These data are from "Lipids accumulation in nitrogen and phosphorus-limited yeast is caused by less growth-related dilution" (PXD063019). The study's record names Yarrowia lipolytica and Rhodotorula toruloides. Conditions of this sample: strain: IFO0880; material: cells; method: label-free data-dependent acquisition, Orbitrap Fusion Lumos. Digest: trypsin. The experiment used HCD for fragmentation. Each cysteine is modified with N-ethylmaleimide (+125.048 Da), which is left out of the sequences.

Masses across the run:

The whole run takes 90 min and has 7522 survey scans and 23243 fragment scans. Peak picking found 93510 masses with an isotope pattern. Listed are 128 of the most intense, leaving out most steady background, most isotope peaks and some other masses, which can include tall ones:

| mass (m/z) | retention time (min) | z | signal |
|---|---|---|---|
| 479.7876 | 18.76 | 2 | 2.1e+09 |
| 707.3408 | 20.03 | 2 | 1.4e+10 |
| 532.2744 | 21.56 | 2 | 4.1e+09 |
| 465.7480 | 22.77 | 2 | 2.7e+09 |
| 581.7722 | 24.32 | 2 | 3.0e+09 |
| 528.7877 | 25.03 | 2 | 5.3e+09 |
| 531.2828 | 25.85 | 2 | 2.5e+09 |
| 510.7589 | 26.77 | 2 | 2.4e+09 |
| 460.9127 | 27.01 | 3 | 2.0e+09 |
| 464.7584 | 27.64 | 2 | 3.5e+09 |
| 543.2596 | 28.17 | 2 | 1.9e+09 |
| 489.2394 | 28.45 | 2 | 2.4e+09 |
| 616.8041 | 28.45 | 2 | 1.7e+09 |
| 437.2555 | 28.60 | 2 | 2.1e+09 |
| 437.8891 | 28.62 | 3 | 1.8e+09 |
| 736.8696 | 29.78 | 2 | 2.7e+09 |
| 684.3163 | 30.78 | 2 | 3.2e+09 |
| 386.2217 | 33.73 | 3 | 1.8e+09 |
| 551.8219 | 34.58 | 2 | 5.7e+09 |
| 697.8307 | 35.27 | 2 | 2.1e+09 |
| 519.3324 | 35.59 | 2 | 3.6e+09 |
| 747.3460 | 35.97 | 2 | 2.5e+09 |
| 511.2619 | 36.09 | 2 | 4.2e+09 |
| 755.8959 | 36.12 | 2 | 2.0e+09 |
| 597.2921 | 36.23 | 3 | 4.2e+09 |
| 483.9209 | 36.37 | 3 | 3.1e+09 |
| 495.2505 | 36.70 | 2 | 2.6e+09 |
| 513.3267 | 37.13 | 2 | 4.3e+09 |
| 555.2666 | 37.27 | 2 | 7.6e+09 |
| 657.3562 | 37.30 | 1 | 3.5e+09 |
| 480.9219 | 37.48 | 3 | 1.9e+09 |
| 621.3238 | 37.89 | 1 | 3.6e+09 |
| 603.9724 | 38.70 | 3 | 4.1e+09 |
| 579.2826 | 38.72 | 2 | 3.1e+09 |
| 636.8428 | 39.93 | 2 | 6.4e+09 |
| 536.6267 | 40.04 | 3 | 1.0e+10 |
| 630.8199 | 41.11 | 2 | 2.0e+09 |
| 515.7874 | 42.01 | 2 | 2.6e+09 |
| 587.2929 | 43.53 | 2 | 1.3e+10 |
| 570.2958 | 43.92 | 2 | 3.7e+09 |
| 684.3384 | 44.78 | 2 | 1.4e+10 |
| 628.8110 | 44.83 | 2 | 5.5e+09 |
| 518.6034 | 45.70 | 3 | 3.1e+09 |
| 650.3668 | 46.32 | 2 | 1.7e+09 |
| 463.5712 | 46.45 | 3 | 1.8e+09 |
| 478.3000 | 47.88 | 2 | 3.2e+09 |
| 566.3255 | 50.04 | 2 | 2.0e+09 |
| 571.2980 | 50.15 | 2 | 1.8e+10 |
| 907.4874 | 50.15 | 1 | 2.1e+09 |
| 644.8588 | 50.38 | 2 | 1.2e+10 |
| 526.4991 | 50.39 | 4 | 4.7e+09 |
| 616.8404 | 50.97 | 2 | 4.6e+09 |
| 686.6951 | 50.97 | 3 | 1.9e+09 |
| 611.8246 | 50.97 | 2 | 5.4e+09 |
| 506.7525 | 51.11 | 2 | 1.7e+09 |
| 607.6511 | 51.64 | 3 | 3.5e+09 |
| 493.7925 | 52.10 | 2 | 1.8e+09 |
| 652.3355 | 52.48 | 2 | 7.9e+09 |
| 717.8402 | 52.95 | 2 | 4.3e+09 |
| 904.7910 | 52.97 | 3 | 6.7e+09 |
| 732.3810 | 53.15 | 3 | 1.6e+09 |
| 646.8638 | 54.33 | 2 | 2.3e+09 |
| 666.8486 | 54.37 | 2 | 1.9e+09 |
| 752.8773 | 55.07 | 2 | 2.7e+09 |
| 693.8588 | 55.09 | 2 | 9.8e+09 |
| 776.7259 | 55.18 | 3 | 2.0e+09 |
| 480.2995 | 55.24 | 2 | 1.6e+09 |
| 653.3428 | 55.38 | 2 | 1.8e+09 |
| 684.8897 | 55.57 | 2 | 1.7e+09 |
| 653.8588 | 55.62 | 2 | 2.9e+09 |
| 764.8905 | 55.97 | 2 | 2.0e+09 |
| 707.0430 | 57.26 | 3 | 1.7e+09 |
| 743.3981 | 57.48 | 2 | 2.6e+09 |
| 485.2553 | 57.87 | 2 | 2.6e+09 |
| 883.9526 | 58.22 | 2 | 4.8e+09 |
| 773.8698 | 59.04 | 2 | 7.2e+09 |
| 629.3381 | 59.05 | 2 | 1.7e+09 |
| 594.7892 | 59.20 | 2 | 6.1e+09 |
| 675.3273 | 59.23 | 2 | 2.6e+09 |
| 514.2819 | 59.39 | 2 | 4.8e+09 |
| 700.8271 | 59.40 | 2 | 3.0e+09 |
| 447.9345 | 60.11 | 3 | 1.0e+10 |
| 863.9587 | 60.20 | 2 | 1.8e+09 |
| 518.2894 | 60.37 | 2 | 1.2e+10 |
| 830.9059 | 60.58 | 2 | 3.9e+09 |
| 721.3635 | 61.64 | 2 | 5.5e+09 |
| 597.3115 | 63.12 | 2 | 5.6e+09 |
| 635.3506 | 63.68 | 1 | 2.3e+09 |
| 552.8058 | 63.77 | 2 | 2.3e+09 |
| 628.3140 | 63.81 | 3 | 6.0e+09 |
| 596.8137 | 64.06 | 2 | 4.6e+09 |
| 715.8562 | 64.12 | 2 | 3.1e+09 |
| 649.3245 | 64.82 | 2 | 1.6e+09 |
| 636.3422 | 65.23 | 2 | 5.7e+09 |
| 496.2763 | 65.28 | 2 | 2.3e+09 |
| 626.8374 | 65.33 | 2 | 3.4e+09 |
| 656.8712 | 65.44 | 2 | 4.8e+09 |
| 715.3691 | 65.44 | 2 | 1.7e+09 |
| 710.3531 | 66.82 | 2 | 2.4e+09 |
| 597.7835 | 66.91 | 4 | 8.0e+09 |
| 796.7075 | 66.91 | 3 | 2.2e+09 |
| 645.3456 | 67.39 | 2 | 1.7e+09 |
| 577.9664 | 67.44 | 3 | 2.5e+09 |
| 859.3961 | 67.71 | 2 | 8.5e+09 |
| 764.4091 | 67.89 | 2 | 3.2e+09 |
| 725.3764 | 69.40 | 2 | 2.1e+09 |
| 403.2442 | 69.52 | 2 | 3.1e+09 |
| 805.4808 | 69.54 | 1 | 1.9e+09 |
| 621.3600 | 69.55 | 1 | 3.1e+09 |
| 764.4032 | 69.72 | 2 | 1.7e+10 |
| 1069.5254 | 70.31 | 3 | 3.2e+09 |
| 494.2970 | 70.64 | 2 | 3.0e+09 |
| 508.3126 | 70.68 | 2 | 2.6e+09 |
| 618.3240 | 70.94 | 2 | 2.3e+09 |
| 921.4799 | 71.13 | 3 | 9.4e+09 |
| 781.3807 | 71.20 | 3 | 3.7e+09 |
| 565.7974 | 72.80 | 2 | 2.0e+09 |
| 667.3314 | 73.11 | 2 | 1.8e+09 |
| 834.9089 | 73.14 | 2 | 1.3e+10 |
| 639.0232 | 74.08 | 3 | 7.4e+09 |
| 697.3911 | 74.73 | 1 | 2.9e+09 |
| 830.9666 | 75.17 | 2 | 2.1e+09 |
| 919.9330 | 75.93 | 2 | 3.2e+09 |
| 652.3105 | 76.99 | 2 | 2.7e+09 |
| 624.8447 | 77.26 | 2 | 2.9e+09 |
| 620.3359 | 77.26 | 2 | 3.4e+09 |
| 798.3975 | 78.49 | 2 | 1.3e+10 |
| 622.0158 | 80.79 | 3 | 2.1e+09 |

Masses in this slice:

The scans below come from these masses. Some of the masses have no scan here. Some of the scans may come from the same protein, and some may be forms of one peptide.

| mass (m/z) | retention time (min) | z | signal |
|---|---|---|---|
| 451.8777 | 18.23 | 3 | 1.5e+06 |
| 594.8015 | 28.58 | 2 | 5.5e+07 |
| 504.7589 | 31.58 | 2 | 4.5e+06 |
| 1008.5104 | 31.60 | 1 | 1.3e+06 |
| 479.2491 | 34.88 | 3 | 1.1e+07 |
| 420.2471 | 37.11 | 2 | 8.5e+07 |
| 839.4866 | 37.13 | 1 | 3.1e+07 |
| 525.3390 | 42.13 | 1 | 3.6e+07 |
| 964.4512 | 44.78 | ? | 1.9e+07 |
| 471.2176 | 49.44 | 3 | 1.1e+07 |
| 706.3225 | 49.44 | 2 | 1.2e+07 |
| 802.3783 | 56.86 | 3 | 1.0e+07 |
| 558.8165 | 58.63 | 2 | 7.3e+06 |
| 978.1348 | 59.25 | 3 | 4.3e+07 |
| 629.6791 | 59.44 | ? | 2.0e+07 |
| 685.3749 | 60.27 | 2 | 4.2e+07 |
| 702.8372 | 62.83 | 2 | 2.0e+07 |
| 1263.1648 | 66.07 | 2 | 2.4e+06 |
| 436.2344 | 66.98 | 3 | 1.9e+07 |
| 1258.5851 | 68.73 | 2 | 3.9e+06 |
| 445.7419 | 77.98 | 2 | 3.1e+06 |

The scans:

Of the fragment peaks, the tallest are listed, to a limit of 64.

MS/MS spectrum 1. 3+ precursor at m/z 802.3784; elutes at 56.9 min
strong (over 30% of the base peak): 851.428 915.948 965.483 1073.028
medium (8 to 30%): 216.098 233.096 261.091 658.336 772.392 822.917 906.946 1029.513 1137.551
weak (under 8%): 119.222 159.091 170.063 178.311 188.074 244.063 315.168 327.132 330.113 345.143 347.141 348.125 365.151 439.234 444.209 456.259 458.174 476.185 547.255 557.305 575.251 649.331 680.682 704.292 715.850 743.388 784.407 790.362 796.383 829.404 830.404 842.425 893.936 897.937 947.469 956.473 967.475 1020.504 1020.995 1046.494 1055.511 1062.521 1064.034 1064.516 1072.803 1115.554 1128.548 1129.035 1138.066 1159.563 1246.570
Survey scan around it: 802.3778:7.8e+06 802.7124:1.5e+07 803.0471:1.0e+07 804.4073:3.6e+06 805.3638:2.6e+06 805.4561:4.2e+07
Assignments:
456.259 y(4)
557.305 y(5) +T
743.388 y(6) +W
1159.563 y(10)
658.336 y(11)++ +R
715.850 y(12)++ +D
772.392 y(13)++ +L
822.917 y(14)++ +T
851.428 y(15)++ +G
915.948 y(16)++ +E
965.483 y(17)++ +V
1029.513 y(18)++ +Q
1073.028 y(19)++ +S
1137.551 y(20)++ +E
261.091 b(2) +ME
348.125 b(3) +S
476.185 b(4) +Q
575.251 b(5) +V
704.292 b(6) +E
1246.570 b(11)
439.234 y(4)-NH3
649.331 y(11)-H2O++
842.425 y(15)-H2O++
906.946 y(16)-H2O++
956.473 y(17)-H2O++
1020.504 y(18)-H2O++
1020.995 y(18)-NH3++
1064.516 y(19)-NH3++
1128.548 y(20)-H2O++
1129.035 y(20)-NH3++
330.113 b(3)-H2O
458.174 b(4)-H2O
233.096 a(2)
547.255 a(5)
796.383 precursor-H2O+++
216.098 int. SQ
315.168 int. SQV
327.132 int. ESQ-H2O
345.143 int. ESQ
444.209 int. ESQV
159.091 imm. W
Best match: MESQVEGTLDRPSTMWTPPSR, confident

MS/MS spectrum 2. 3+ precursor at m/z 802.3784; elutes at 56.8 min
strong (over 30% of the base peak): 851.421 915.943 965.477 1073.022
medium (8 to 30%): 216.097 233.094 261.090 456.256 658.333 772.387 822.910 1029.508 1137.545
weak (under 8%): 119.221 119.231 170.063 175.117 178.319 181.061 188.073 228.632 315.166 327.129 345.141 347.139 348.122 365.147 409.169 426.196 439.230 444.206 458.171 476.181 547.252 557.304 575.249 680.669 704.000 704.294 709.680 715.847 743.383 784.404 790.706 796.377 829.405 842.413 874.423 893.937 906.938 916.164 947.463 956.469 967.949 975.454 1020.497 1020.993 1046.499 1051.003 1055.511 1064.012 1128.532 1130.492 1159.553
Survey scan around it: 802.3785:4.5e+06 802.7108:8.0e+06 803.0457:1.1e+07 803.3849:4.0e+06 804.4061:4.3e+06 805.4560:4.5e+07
The same precursor as scan 1 and at about the same time. The peaks in common include scan 1's y(13)++, y(14)++, y(15)++, y(16)++, y(17)++, y(18)++, y(19)++ and y(20)++.
Assignments:
175.117 y(1) +R
456.256 y(4) +PPS
228.632 y(4)++
557.304 y(5) +T
743.383 y(6) +W
874.423 y(7) +M
1159.553 y(10) +PST
658.333 y(11)++ +R
772.387 y(13)++ +LD
822.910 y(14)++ +T
851.421 y(15)++ +G
915.943 y(16)++ +E
965.477 y(17)++ +V
1029.508 y(18)++ +Q
1073.022 y(19)++ +S
1137.545 y(20)++ +E
261.090 b(2) +ME
348.122 b(3) +S
476.181 b(4) +Q
575.249 b(5) +V
704.294 b(6) +E
439.230 y(4)-NH3
842.413 y(15)-H2O++
906.938 y(16)-H2O++
956.469 y(17)-H2O++
1020.497 y(18)-H2O++
1020.993 y(18)-NH3++
1064.012 y(19)-H2O++
1128.532 y(20)-H2O++
458.171 b(4)-H2O
233.094 a(2)
547.252 a(5)
796.377 precursor-H2O+++
216.097 int. SQ
315.166 int. SQV
327.129 int. ESQ-H2O
345.141 int. ESQ
444.206 int. ESQV
Best match: MESQVEGTLDRPSTMWTPPSR, confident

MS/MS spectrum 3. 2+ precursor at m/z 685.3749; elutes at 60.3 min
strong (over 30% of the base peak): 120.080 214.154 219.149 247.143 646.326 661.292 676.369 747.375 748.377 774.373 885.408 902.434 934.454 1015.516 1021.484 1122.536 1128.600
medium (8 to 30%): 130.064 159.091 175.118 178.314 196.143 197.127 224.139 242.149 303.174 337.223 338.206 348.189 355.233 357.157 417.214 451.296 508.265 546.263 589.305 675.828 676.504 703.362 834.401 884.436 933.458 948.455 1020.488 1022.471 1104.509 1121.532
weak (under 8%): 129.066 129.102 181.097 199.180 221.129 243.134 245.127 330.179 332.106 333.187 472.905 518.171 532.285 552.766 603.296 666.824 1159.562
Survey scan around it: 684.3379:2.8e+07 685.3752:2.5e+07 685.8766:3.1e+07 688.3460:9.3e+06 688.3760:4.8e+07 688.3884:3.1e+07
Assignments:
175.118 y(1) +R
303.174 y(3) +AG
417.214 y(4) +N
546.263 y(5) +E
661.292 y(6) +D
774.373 y(7) +L
902.434 y(8) +Q
1015.516 y(9) +L
508.265 y(9)++
1128.600 y(10) +L
242.149 b(2) +QI
355.233 b(3) +L
885.408 y(8)-NH3
224.139 b(2)-H2O
337.223 b(3)-H2O
338.206 b(3)-NH3
451.296 b(4)-NH3
214.154 a(2)
676.369 precursor-H2O++
129.066 int. AG
Best match: QILLQLDENAGR, confident
Probably mixed in: VFTSWTGGGAAASR, charge 2, m/z 684.34; its peaks: b(2) 247.143, y(3) 333.187, b(3) 348.189, y(6) 532.285, y(7) 589.305, y(8) 646.326, y(9) 747.375, y(10) 933.458, y(11) 1020.488, y(12) 1121.532

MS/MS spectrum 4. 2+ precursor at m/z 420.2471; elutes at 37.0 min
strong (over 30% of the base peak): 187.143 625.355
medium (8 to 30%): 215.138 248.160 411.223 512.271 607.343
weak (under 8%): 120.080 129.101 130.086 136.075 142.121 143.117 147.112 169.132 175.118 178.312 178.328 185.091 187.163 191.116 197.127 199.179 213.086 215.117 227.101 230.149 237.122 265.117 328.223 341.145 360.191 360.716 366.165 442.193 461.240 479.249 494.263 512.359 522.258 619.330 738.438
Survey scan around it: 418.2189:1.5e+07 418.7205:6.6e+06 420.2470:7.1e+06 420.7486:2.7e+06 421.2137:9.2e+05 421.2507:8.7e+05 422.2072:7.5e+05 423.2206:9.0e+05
Assignments:
147.112 y(1) +K
248.160 y(2) +T
411.223 y(3) +Y
512.271 y(4) +T
625.355 y(5) +L
738.438 y(6) +L
215.138 b(2) +TL
328.223 b(3) +L
129.101 y(1)-H2O
130.086 y(1)-NH3
230.149 y(2)-H2O
494.263 y(4)-H2O
607.343 y(5)-H2O
360.716 y(6)-H2O++
197.127 b(2)-H2O
187.143 a(2)
237.122 int. TY-CO
265.117 int. TY
366.165 int. TYT
479.249 int. LTYT
136.075 imm. Y
Best match: TLLTYTK, confident

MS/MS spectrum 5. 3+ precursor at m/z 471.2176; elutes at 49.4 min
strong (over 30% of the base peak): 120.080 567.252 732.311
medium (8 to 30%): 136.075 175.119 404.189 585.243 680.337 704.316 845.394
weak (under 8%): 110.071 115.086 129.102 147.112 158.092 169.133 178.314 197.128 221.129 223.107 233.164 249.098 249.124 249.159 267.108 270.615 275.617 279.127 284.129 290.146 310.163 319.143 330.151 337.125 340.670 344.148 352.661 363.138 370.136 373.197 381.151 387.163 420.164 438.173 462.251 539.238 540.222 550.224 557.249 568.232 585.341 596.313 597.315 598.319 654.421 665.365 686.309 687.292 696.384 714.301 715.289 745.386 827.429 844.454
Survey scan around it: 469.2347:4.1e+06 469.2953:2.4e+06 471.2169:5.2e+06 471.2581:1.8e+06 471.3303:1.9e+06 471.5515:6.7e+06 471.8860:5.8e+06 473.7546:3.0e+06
Assignments:
175.119 y(1) +R
290.146 y(2) +D
404.189 y(3) +N
567.252 y(4) +Y
284.129 y(4)++
680.337 y(5) +I
340.670 y(5)++
267.108 b(2) +EH
381.151 b(3) +N
438.173 b(4) +G
585.243 b(5) +F
732.311 b(6) +F
845.394 b(7) +I
158.092 y(1)-NH3
387.163 y(3)-NH3
550.224 y(4)-NH3
275.617 y(4)-NH3++
249.098 b(2)-H2O
363.138 b(3)-H2O
420.164 b(4)-H2O
714.301 b(6)-H2O
715.289 b(6)-NH3
557.249 a(5)
704.316 a(6)
319.143 int. NGF
110.071 imm. H
120.080 imm. F
136.075 imm. Y
Best match: EHNGFFIYNDR, confident

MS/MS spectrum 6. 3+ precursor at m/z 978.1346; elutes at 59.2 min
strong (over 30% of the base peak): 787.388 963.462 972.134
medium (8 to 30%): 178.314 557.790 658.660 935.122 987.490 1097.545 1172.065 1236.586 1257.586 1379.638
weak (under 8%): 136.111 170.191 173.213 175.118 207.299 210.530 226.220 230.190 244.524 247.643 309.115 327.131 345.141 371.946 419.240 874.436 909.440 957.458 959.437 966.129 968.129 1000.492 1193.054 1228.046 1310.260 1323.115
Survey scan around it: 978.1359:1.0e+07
Assignments:
175.118 y(1) +R
419.240 y(3) +ML
557.790 y(9)++
909.440 y(15)++
987.490 y(16)++ +R
935.122 y(24)+++
345.141 b(3) +ESQ
959.437 b(9)
1193.054 b(21)++
1257.586 b(22)++ +E
1323.115 b(23)++ +M
1379.638 b(24)++ +L
1000.492 y(8)-NH3
1097.545 y(9)-NH3
1172.065 y(20)-NH3++
1236.586 y(21)-NH3++
327.131 b(3)-H2O
972.134 precursor-H2O+++
Best match: ESQVEGTLDRPSTMWTPPSREEMLR, fairly confident

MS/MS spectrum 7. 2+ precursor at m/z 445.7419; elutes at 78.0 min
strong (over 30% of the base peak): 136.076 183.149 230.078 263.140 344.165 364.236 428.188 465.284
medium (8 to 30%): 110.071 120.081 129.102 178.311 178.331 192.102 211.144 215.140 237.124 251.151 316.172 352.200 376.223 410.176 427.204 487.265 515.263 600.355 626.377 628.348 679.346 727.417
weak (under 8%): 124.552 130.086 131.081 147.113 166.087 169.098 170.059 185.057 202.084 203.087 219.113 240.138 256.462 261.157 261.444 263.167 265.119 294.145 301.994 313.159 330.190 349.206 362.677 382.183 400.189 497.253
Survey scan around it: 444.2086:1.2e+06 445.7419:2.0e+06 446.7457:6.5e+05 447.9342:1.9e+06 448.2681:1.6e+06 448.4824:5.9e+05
Assignments:
166.087 y(1) +F
263.140 y(2) +P
376.223 y(3) +L
727.417 y(6) +TLH
265.119 b(2) +YT
515.263 b(4) +LH
628.348 b(5) +L
497.253 b(4)-H2O
237.124 a(2)
487.265 a(4)
600.355 a(5)
352.200 int. TLH
364.236 int. LHL
465.284 int. TLHL
110.071 imm. H
120.081 imm. F
136.076 imm. Y
Best match: YTLHLPF, fairly confident

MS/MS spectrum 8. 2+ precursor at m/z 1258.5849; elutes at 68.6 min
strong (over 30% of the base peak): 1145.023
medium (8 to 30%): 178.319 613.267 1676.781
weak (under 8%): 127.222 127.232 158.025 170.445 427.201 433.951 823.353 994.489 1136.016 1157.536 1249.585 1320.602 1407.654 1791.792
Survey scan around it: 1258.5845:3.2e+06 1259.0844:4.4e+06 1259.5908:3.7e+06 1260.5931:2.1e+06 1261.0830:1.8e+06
Assignments:
994.489 y(8)
1157.536 y(9) +Y
1320.602 y(10) +Y
1407.654 y(11) +S
1676.781 y(14) +PTA
1791.792 y(15) +D
1145.023 y(20)++
1136.016 y(20)-H2O++
823.353 b(8)-NH3
1249.585 precursor-H2O++
427.201 int. PPMT
613.267 int. PPMTAD
Best match: QVPPMTADPTASYYPLEESYTR, fairly confident

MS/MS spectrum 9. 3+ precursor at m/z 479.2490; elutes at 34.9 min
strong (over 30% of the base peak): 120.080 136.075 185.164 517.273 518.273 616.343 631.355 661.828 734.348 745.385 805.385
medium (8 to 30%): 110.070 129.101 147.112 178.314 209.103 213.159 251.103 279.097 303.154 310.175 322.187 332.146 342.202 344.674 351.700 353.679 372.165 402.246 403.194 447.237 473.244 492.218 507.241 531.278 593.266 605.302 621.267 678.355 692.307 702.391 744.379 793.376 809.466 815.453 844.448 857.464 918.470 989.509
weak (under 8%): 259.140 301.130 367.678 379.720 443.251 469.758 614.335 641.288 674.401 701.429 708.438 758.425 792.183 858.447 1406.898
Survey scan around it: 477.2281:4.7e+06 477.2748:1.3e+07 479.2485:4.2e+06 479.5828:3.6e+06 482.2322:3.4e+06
Assignments:
147.112 y(1) +K
310.175 y(2) +Y
447.237 y(3) +H
518.273 y(4) +A
631.355 y(5) +L
702.391 y(6) +A
351.700 y(6)++
661.828 y(11)++
605.302 b(5)
303.154 b(5)++
734.348 b(6) +E
367.678 b(6)++
805.385 b(7) +A
403.194 b(7)++
918.470 b(8) +L
989.509 b(9) +A
129.101 y(1)-H2O
614.335 y(5)-NH3
473.244 precursor-H2O+++
322.187 int. LAH
372.165 int. AHY
492.218 int. GRYD
110.070 imm. H
136.075 imm. Y
Best match: LGRYDEALAHYK, confident

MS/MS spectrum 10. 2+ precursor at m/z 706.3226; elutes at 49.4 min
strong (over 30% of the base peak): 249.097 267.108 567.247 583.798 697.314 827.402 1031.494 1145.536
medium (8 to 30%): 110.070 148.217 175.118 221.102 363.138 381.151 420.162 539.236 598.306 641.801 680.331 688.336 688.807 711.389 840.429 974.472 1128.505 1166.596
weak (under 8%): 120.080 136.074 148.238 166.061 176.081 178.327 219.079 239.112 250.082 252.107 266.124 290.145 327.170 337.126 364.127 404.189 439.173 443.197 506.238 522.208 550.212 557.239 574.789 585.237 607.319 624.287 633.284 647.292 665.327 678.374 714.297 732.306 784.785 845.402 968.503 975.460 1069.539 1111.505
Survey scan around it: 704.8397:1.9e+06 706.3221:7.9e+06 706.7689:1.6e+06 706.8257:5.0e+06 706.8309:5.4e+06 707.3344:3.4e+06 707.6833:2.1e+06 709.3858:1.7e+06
The same neutral mass as scan 5, at another charge and at about the same time. The peaks in common include scan 5's b(5), b(6), b(7), y(1), y(2), y(3), y(4) and y(5).
Assignments:
175.118 y(1) +R
290.145 y(2) +D
404.189 y(3) +N
567.247 y(4) +Y
680.331 y(5) +I
827.402 y(6) +F
974.472 y(7) +F
1031.494 y(8) +G
1145.536 y(9) +N
641.801 y(10)++ +H
267.108 b(2) +EH
381.151 b(3) +N
585.237 b(5) +GF
732.306 b(6) +F
845.402 b(7) +I
1128.505 y(9)-NH3
633.284 y(10)-NH3++
249.097 b(2)-H2O
363.138 b(3)-H2O
364.127 b(3)-NH3
420.162 b(4)-H2O
714.297 b(6)-H2O
239.112 a(2)
697.314 precursor-H2O++
252.107 int. HN
110.070 imm. H
120.080 imm. F
136.074 imm. Y
Best match: EHNGFFIYNDR, confident

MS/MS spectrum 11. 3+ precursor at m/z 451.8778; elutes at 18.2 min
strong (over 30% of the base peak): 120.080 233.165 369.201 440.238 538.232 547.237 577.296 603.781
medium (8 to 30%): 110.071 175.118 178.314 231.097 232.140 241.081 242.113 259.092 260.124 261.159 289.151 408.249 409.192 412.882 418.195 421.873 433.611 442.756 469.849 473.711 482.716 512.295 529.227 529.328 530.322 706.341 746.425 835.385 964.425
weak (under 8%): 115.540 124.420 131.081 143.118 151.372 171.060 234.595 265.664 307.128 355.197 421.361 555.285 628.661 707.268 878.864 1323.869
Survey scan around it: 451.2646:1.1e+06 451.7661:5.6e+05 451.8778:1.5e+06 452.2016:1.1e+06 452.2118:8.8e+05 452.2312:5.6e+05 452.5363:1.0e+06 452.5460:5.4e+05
Assignments:
175.118 y(1) +R
232.140 y(2) +G
369.201 y(3) +H
440.238 y(4) +A
577.296 y(5) +H
289.151 y(5)++
706.341 y(6) +E
835.385 y(7) +E
418.195 y(7)++
964.425 y(8) +E
482.716 y(8)++
547.237 y(9)++ +E
603.781 y(10)++ +I
261.159 b(2) +FI
409.192 y(7)-H2O++
473.711 y(8)-H2O++
538.232 y(9)-H2O++
233.165 a(2)
231.097 int. EE-CO
241.081 int. EE-H2O
259.092 int. EE
110.071 imm. H
120.080 imm. F
Best match: FIEEEEHAHGR, confident

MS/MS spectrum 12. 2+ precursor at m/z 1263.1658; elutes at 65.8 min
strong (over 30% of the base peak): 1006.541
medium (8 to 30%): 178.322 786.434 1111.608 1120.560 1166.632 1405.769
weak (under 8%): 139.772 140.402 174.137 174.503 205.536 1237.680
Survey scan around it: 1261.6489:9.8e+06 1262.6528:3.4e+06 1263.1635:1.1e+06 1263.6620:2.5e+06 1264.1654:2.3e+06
Assignments:
786.434 y(7)
1166.632 y(11)
1237.680 y(12) +A
1405.769 y(14) +PA
1006.541 y(20)++
1111.608 y(22)++ +PL
1120.560 b(11)
Best match: TDSPLPPNAVQPAAPSPVPLTEAQK, fairly confident

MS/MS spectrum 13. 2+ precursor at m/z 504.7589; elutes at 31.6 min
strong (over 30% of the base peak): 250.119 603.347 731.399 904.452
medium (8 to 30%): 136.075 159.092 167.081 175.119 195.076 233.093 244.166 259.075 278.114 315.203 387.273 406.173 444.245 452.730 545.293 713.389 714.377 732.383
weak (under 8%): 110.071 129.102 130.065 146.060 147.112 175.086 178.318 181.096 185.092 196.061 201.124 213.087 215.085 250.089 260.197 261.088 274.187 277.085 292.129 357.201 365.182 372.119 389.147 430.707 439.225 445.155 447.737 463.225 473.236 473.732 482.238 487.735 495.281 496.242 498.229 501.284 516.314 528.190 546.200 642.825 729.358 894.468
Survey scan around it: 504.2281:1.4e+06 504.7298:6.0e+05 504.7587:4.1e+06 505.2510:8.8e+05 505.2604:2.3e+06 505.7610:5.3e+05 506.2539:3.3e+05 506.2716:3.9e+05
Assignments:
175.119 y(1) +R
274.187 y(2) +V
387.273 y(3) +L
516.314 y(4) +E
603.347 y(5) +S
731.399 y(6) +Q
894.468 y(7) +Y
447.737 y(7)++
278.114 b(2) +NY
406.173 b(3) +Q
713.389 y(6)-H2O
714.377 y(6)-NH3
357.201 y(6)-H2O++
439.225 y(7)-NH3++
261.088 b(2)-NH3
389.147 b(3)-NH3
250.119 a(2)
496.242 precursor-NH3++
292.129 int. YQ
136.075 imm. Y
Best match: NYQSELVR, confident

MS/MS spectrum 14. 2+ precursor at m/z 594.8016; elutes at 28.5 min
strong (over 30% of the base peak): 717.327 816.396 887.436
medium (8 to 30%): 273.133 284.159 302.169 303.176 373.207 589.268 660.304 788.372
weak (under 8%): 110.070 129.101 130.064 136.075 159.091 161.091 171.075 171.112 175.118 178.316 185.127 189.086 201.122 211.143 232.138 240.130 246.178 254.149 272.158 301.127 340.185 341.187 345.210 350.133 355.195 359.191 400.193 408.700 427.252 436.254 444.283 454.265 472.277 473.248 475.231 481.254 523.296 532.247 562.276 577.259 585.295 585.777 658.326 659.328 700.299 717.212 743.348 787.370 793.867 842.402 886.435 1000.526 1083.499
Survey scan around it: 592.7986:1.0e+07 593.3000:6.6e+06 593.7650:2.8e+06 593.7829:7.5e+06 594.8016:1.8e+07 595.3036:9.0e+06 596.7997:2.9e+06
Assignments:
175.118 y(1) +R
232.138 y(2) +G
303.176 y(3) +A
475.231 y(5) +GD
532.247 y(6) +G
589.268 y(7) +G
660.304 y(8) +A
717.327 y(9) +G
816.396 y(10) +V
408.700 y(10)++
887.436 y(11) +A
1000.526 y(12) +L
189.086 b(2) +TS
302.169 b(3) +L
373.207 b(4) +A
472.277 b(5) +V
886.435 b(11)
400.193 y(4)-H2O
700.299 y(9)-NH3
171.075 b(2)-H2O
284.159 b(3)-H2O
355.195 b(4)-H2O
454.265 b(5)-H2O
161.091 a(2)
345.210 a(4)
444.283 a(5)
171.112 int. AV
185.127 int. LA
201.122 int. SL
254.149 int. SLA-H2O
272.158 int. SLA
Best match: TSLAVGAGGGDAGR, confident

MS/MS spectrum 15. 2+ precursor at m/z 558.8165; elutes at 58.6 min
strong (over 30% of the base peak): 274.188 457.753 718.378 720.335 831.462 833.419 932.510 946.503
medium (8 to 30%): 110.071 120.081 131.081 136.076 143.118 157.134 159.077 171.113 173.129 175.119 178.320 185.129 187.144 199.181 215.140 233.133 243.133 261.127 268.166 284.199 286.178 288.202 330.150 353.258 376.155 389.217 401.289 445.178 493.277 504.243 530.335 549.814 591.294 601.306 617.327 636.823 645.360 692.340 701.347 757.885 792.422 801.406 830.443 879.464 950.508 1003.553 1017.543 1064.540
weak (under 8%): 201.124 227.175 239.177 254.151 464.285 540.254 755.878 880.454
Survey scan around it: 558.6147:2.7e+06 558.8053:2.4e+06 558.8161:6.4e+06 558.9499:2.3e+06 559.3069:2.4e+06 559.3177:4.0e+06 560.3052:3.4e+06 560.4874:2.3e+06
Assignments:
175.119 y(1) +R
274.188 y(2) +V
389.217 y(3) +D
504.243 y(4) +D
617.327 y(5) +L
718.378 y(6) +T
831.462 y(7) +L
932.510 y(8) +T
1003.553 y(9) +A
185.129 b(2) +LA
286.178 b(3) +T
701.347 y(6)-NH3
457.753 y(8)-H2O++
493.277 y(9)-H2O++
268.166 b(3)-H2O
157.134 a(2)
549.814 precursor-H2O++
187.144 int. TL-CO
215.140 int. TL
Best match: LATLTLDDVR, confident

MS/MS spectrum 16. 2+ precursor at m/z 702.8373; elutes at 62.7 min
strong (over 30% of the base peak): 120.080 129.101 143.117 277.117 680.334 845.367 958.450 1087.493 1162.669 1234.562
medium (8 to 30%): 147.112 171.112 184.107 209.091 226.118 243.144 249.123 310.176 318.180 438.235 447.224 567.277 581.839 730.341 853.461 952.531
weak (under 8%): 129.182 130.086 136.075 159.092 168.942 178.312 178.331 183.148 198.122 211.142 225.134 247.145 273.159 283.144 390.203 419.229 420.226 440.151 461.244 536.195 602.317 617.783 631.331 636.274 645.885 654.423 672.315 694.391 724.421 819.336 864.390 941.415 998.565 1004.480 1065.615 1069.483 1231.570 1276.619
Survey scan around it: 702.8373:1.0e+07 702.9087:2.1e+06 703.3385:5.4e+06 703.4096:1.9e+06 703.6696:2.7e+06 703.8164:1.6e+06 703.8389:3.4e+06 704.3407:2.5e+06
Assignments:
147.112 y(1) +K
310.176 y(2) +Y
438.235 y(3) +Q
567.277 y(4) +E
730.341 y(5) +Y
845.367 y(6) +D
958.450 y(7) +L
1087.493 y(8) +E
1234.562 y(9) +F
617.783 y(9)++
171.112 b(2) +AV
318.180 b(3) +F
447.224 b(4) +E
129.101 y(1)-H2O
130.086 y(1)-NH3
420.226 y(3)-H2O
941.415 y(7)-NH3
1069.483 y(8)-H2O
143.117 a(2)
419.229 a(4)
247.145 int. VF
249.123 int. FE-CO
277.117 int. FE
390.203 int. FEL
536.195 int. DYEQ
120.080 imm. F
136.075 imm. Y
Best match: AVFELDYEQYK, confident

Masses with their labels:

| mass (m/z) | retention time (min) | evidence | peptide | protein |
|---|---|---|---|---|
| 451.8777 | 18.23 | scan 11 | FIEEEEHAHGR | BY PROTMAP: gi|342319412|gb|EGU11361.1| Glycosyltransferase family 69 protein [Rhodotorula glutinis ATCC 204091] (A0A0K3CIE2) |
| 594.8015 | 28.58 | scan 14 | TSLAVGAGGGDAGR | BY PROTMAP: gi|472582287|gb|EMS19979.1| vacuolar amino acid transporter 4 [Rhodosporidium toruloides NP11] gi|647400192|emb|CDR45461.1| RHTO0S11e00452g1_1 [Rhodosporidium toruloides] (A0A0K3CAM6) |
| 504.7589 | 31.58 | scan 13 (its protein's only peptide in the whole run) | NYQSELVR | chitin synthase (A0A0K3C723) (rests on one peptide) |
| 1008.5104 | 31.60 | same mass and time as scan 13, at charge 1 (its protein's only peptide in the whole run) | NYQSELVR | chitin synthase (A0A0K3C723) (rests on one peptide) |
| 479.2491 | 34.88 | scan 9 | LGRYDEALAHYK | COP9 signalosome complex subunit 2 (A0A0K3C3R4) |
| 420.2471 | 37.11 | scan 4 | TLLTYTK | COP9 signalosome complex subunit 2 (A0A0K3C3R4) |
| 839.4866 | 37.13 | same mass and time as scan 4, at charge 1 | TLLTYTK | COP9 signalosome complex subunit 2 (A0A0K3C3R4) |
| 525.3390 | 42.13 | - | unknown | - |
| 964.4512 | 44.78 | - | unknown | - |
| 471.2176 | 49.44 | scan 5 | EHNGFFIYNDR | BY PROTMAP: gi|342319412|gb|EGU11361.1| Glycosyltransferase family 69 protein [Rhodotorula glutinis ATCC 204091] (A0A0K3CIE2) |
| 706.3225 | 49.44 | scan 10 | EHNGFFIYNDR | BY PROTMAP: gi|342319412|gb|EGU11361.1| Glycosyltransferase family 69 protein [Rhodotorula glutinis ATCC 204091] (A0A0K3CIE2) |
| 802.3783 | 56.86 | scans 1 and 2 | MESQVEGTLDRPSTMWTPPSR | Glycerol-3-phosphate dehydrogenase (A0A0K3CQV9) |
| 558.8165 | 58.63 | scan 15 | LATLTLDDVR | Glycerol-3-phosphate dehydrogenase (A0A0K3CQV9) |
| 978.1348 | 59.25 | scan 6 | ESQVEGTLDRPSTMWTPPSREEMLR | Glycerol-3-phosphate dehydrogenase (A0A0K3CQV9) |
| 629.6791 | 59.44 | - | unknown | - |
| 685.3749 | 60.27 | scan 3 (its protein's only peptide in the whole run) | QILLQLDENAGR | General transcription and DNA repair factor IIH subunit TFB5 (A0A2T0A8C5) (rests on one peptide) |
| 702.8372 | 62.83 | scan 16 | AVFELDYEQYK | Glycerol-3-phosphate dehydrogenase (A0A0K3CQV9) |
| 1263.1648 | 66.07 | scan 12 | TDSPLPPNAVQPAAPSPVPLTEAQK | BY PROTMAP: gi|472582287|gb|EMS19979.1| vacuolar amino acid transporter 4 [Rhodosporidium toruloides NP11] gi|647400192|emb|CDR45461.1| RHTO0S11e00452g1_1 [Rhodosporidium toruloides] (A0A0K3CAM6) |
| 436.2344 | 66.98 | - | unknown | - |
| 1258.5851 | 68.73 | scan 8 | QVPPMTADPTASYYPLEESYTR | BY PROTMAP: gi|342319412|gb|EGU11361.1| Glycosyltransferase family 69 protein [Rhodotorula glutinis ATCC 204091] (A0A0K3CIE2) |
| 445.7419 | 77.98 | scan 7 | YTLHLPF | BY PROTMAP: gi|342319412|gb|EGU11361.1| Glycosyltransferase family 69 protein [Rhodotorula glutinis ATCC 204091] (A0A0K3CIE2) |

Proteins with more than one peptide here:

- Scans 1, 2, 6, 15 and 16: 4 peptides of Glycerol-3-phosphate dehydrogenase (FGENESH: predicted gene_14.256, A0A0K3CQV9). These scans cover residues 1-26, 157-167 and 638-647 of its 1351 residues.
- Scans 4 and 9: 2 peptides of COP9 signalosome complex subunit 2 (FGENESH: predicted gene_1.75, A0A0K3C3R4). These scans cover residues 82-100 of its 480 residues.
- Scans 5, 7, 8, 10 and 11: 4 peptides of BY PROTMAP: gi|342319412|gb|EGU11361.1| Glycosyltransferase family 69 protein [Rhodotorula glutinis ATCC 204091] (FGENESH: predicted gene_8.444, A0A0K3CIE2). These scans cover residues 54-64, 760-781, 836-846 and 880-886 of its 1387 residues.
- Scans 12 and 14: 2 peptides of BY PROTMAP: gi|472582287|gb|EMS19979.1| vacuolar amino acid transporter 4 [Rhodosporidium toruloides NP11] gi|647400192|emb|CDR45461.1| RHTO0S11e00452g1_1 [Rhodosporidium toruloides] (FGENESH: predicted gene_3.14, A0A0K3CAM6). These scans cover residues 70-94 and 210-223 of its 815 residues.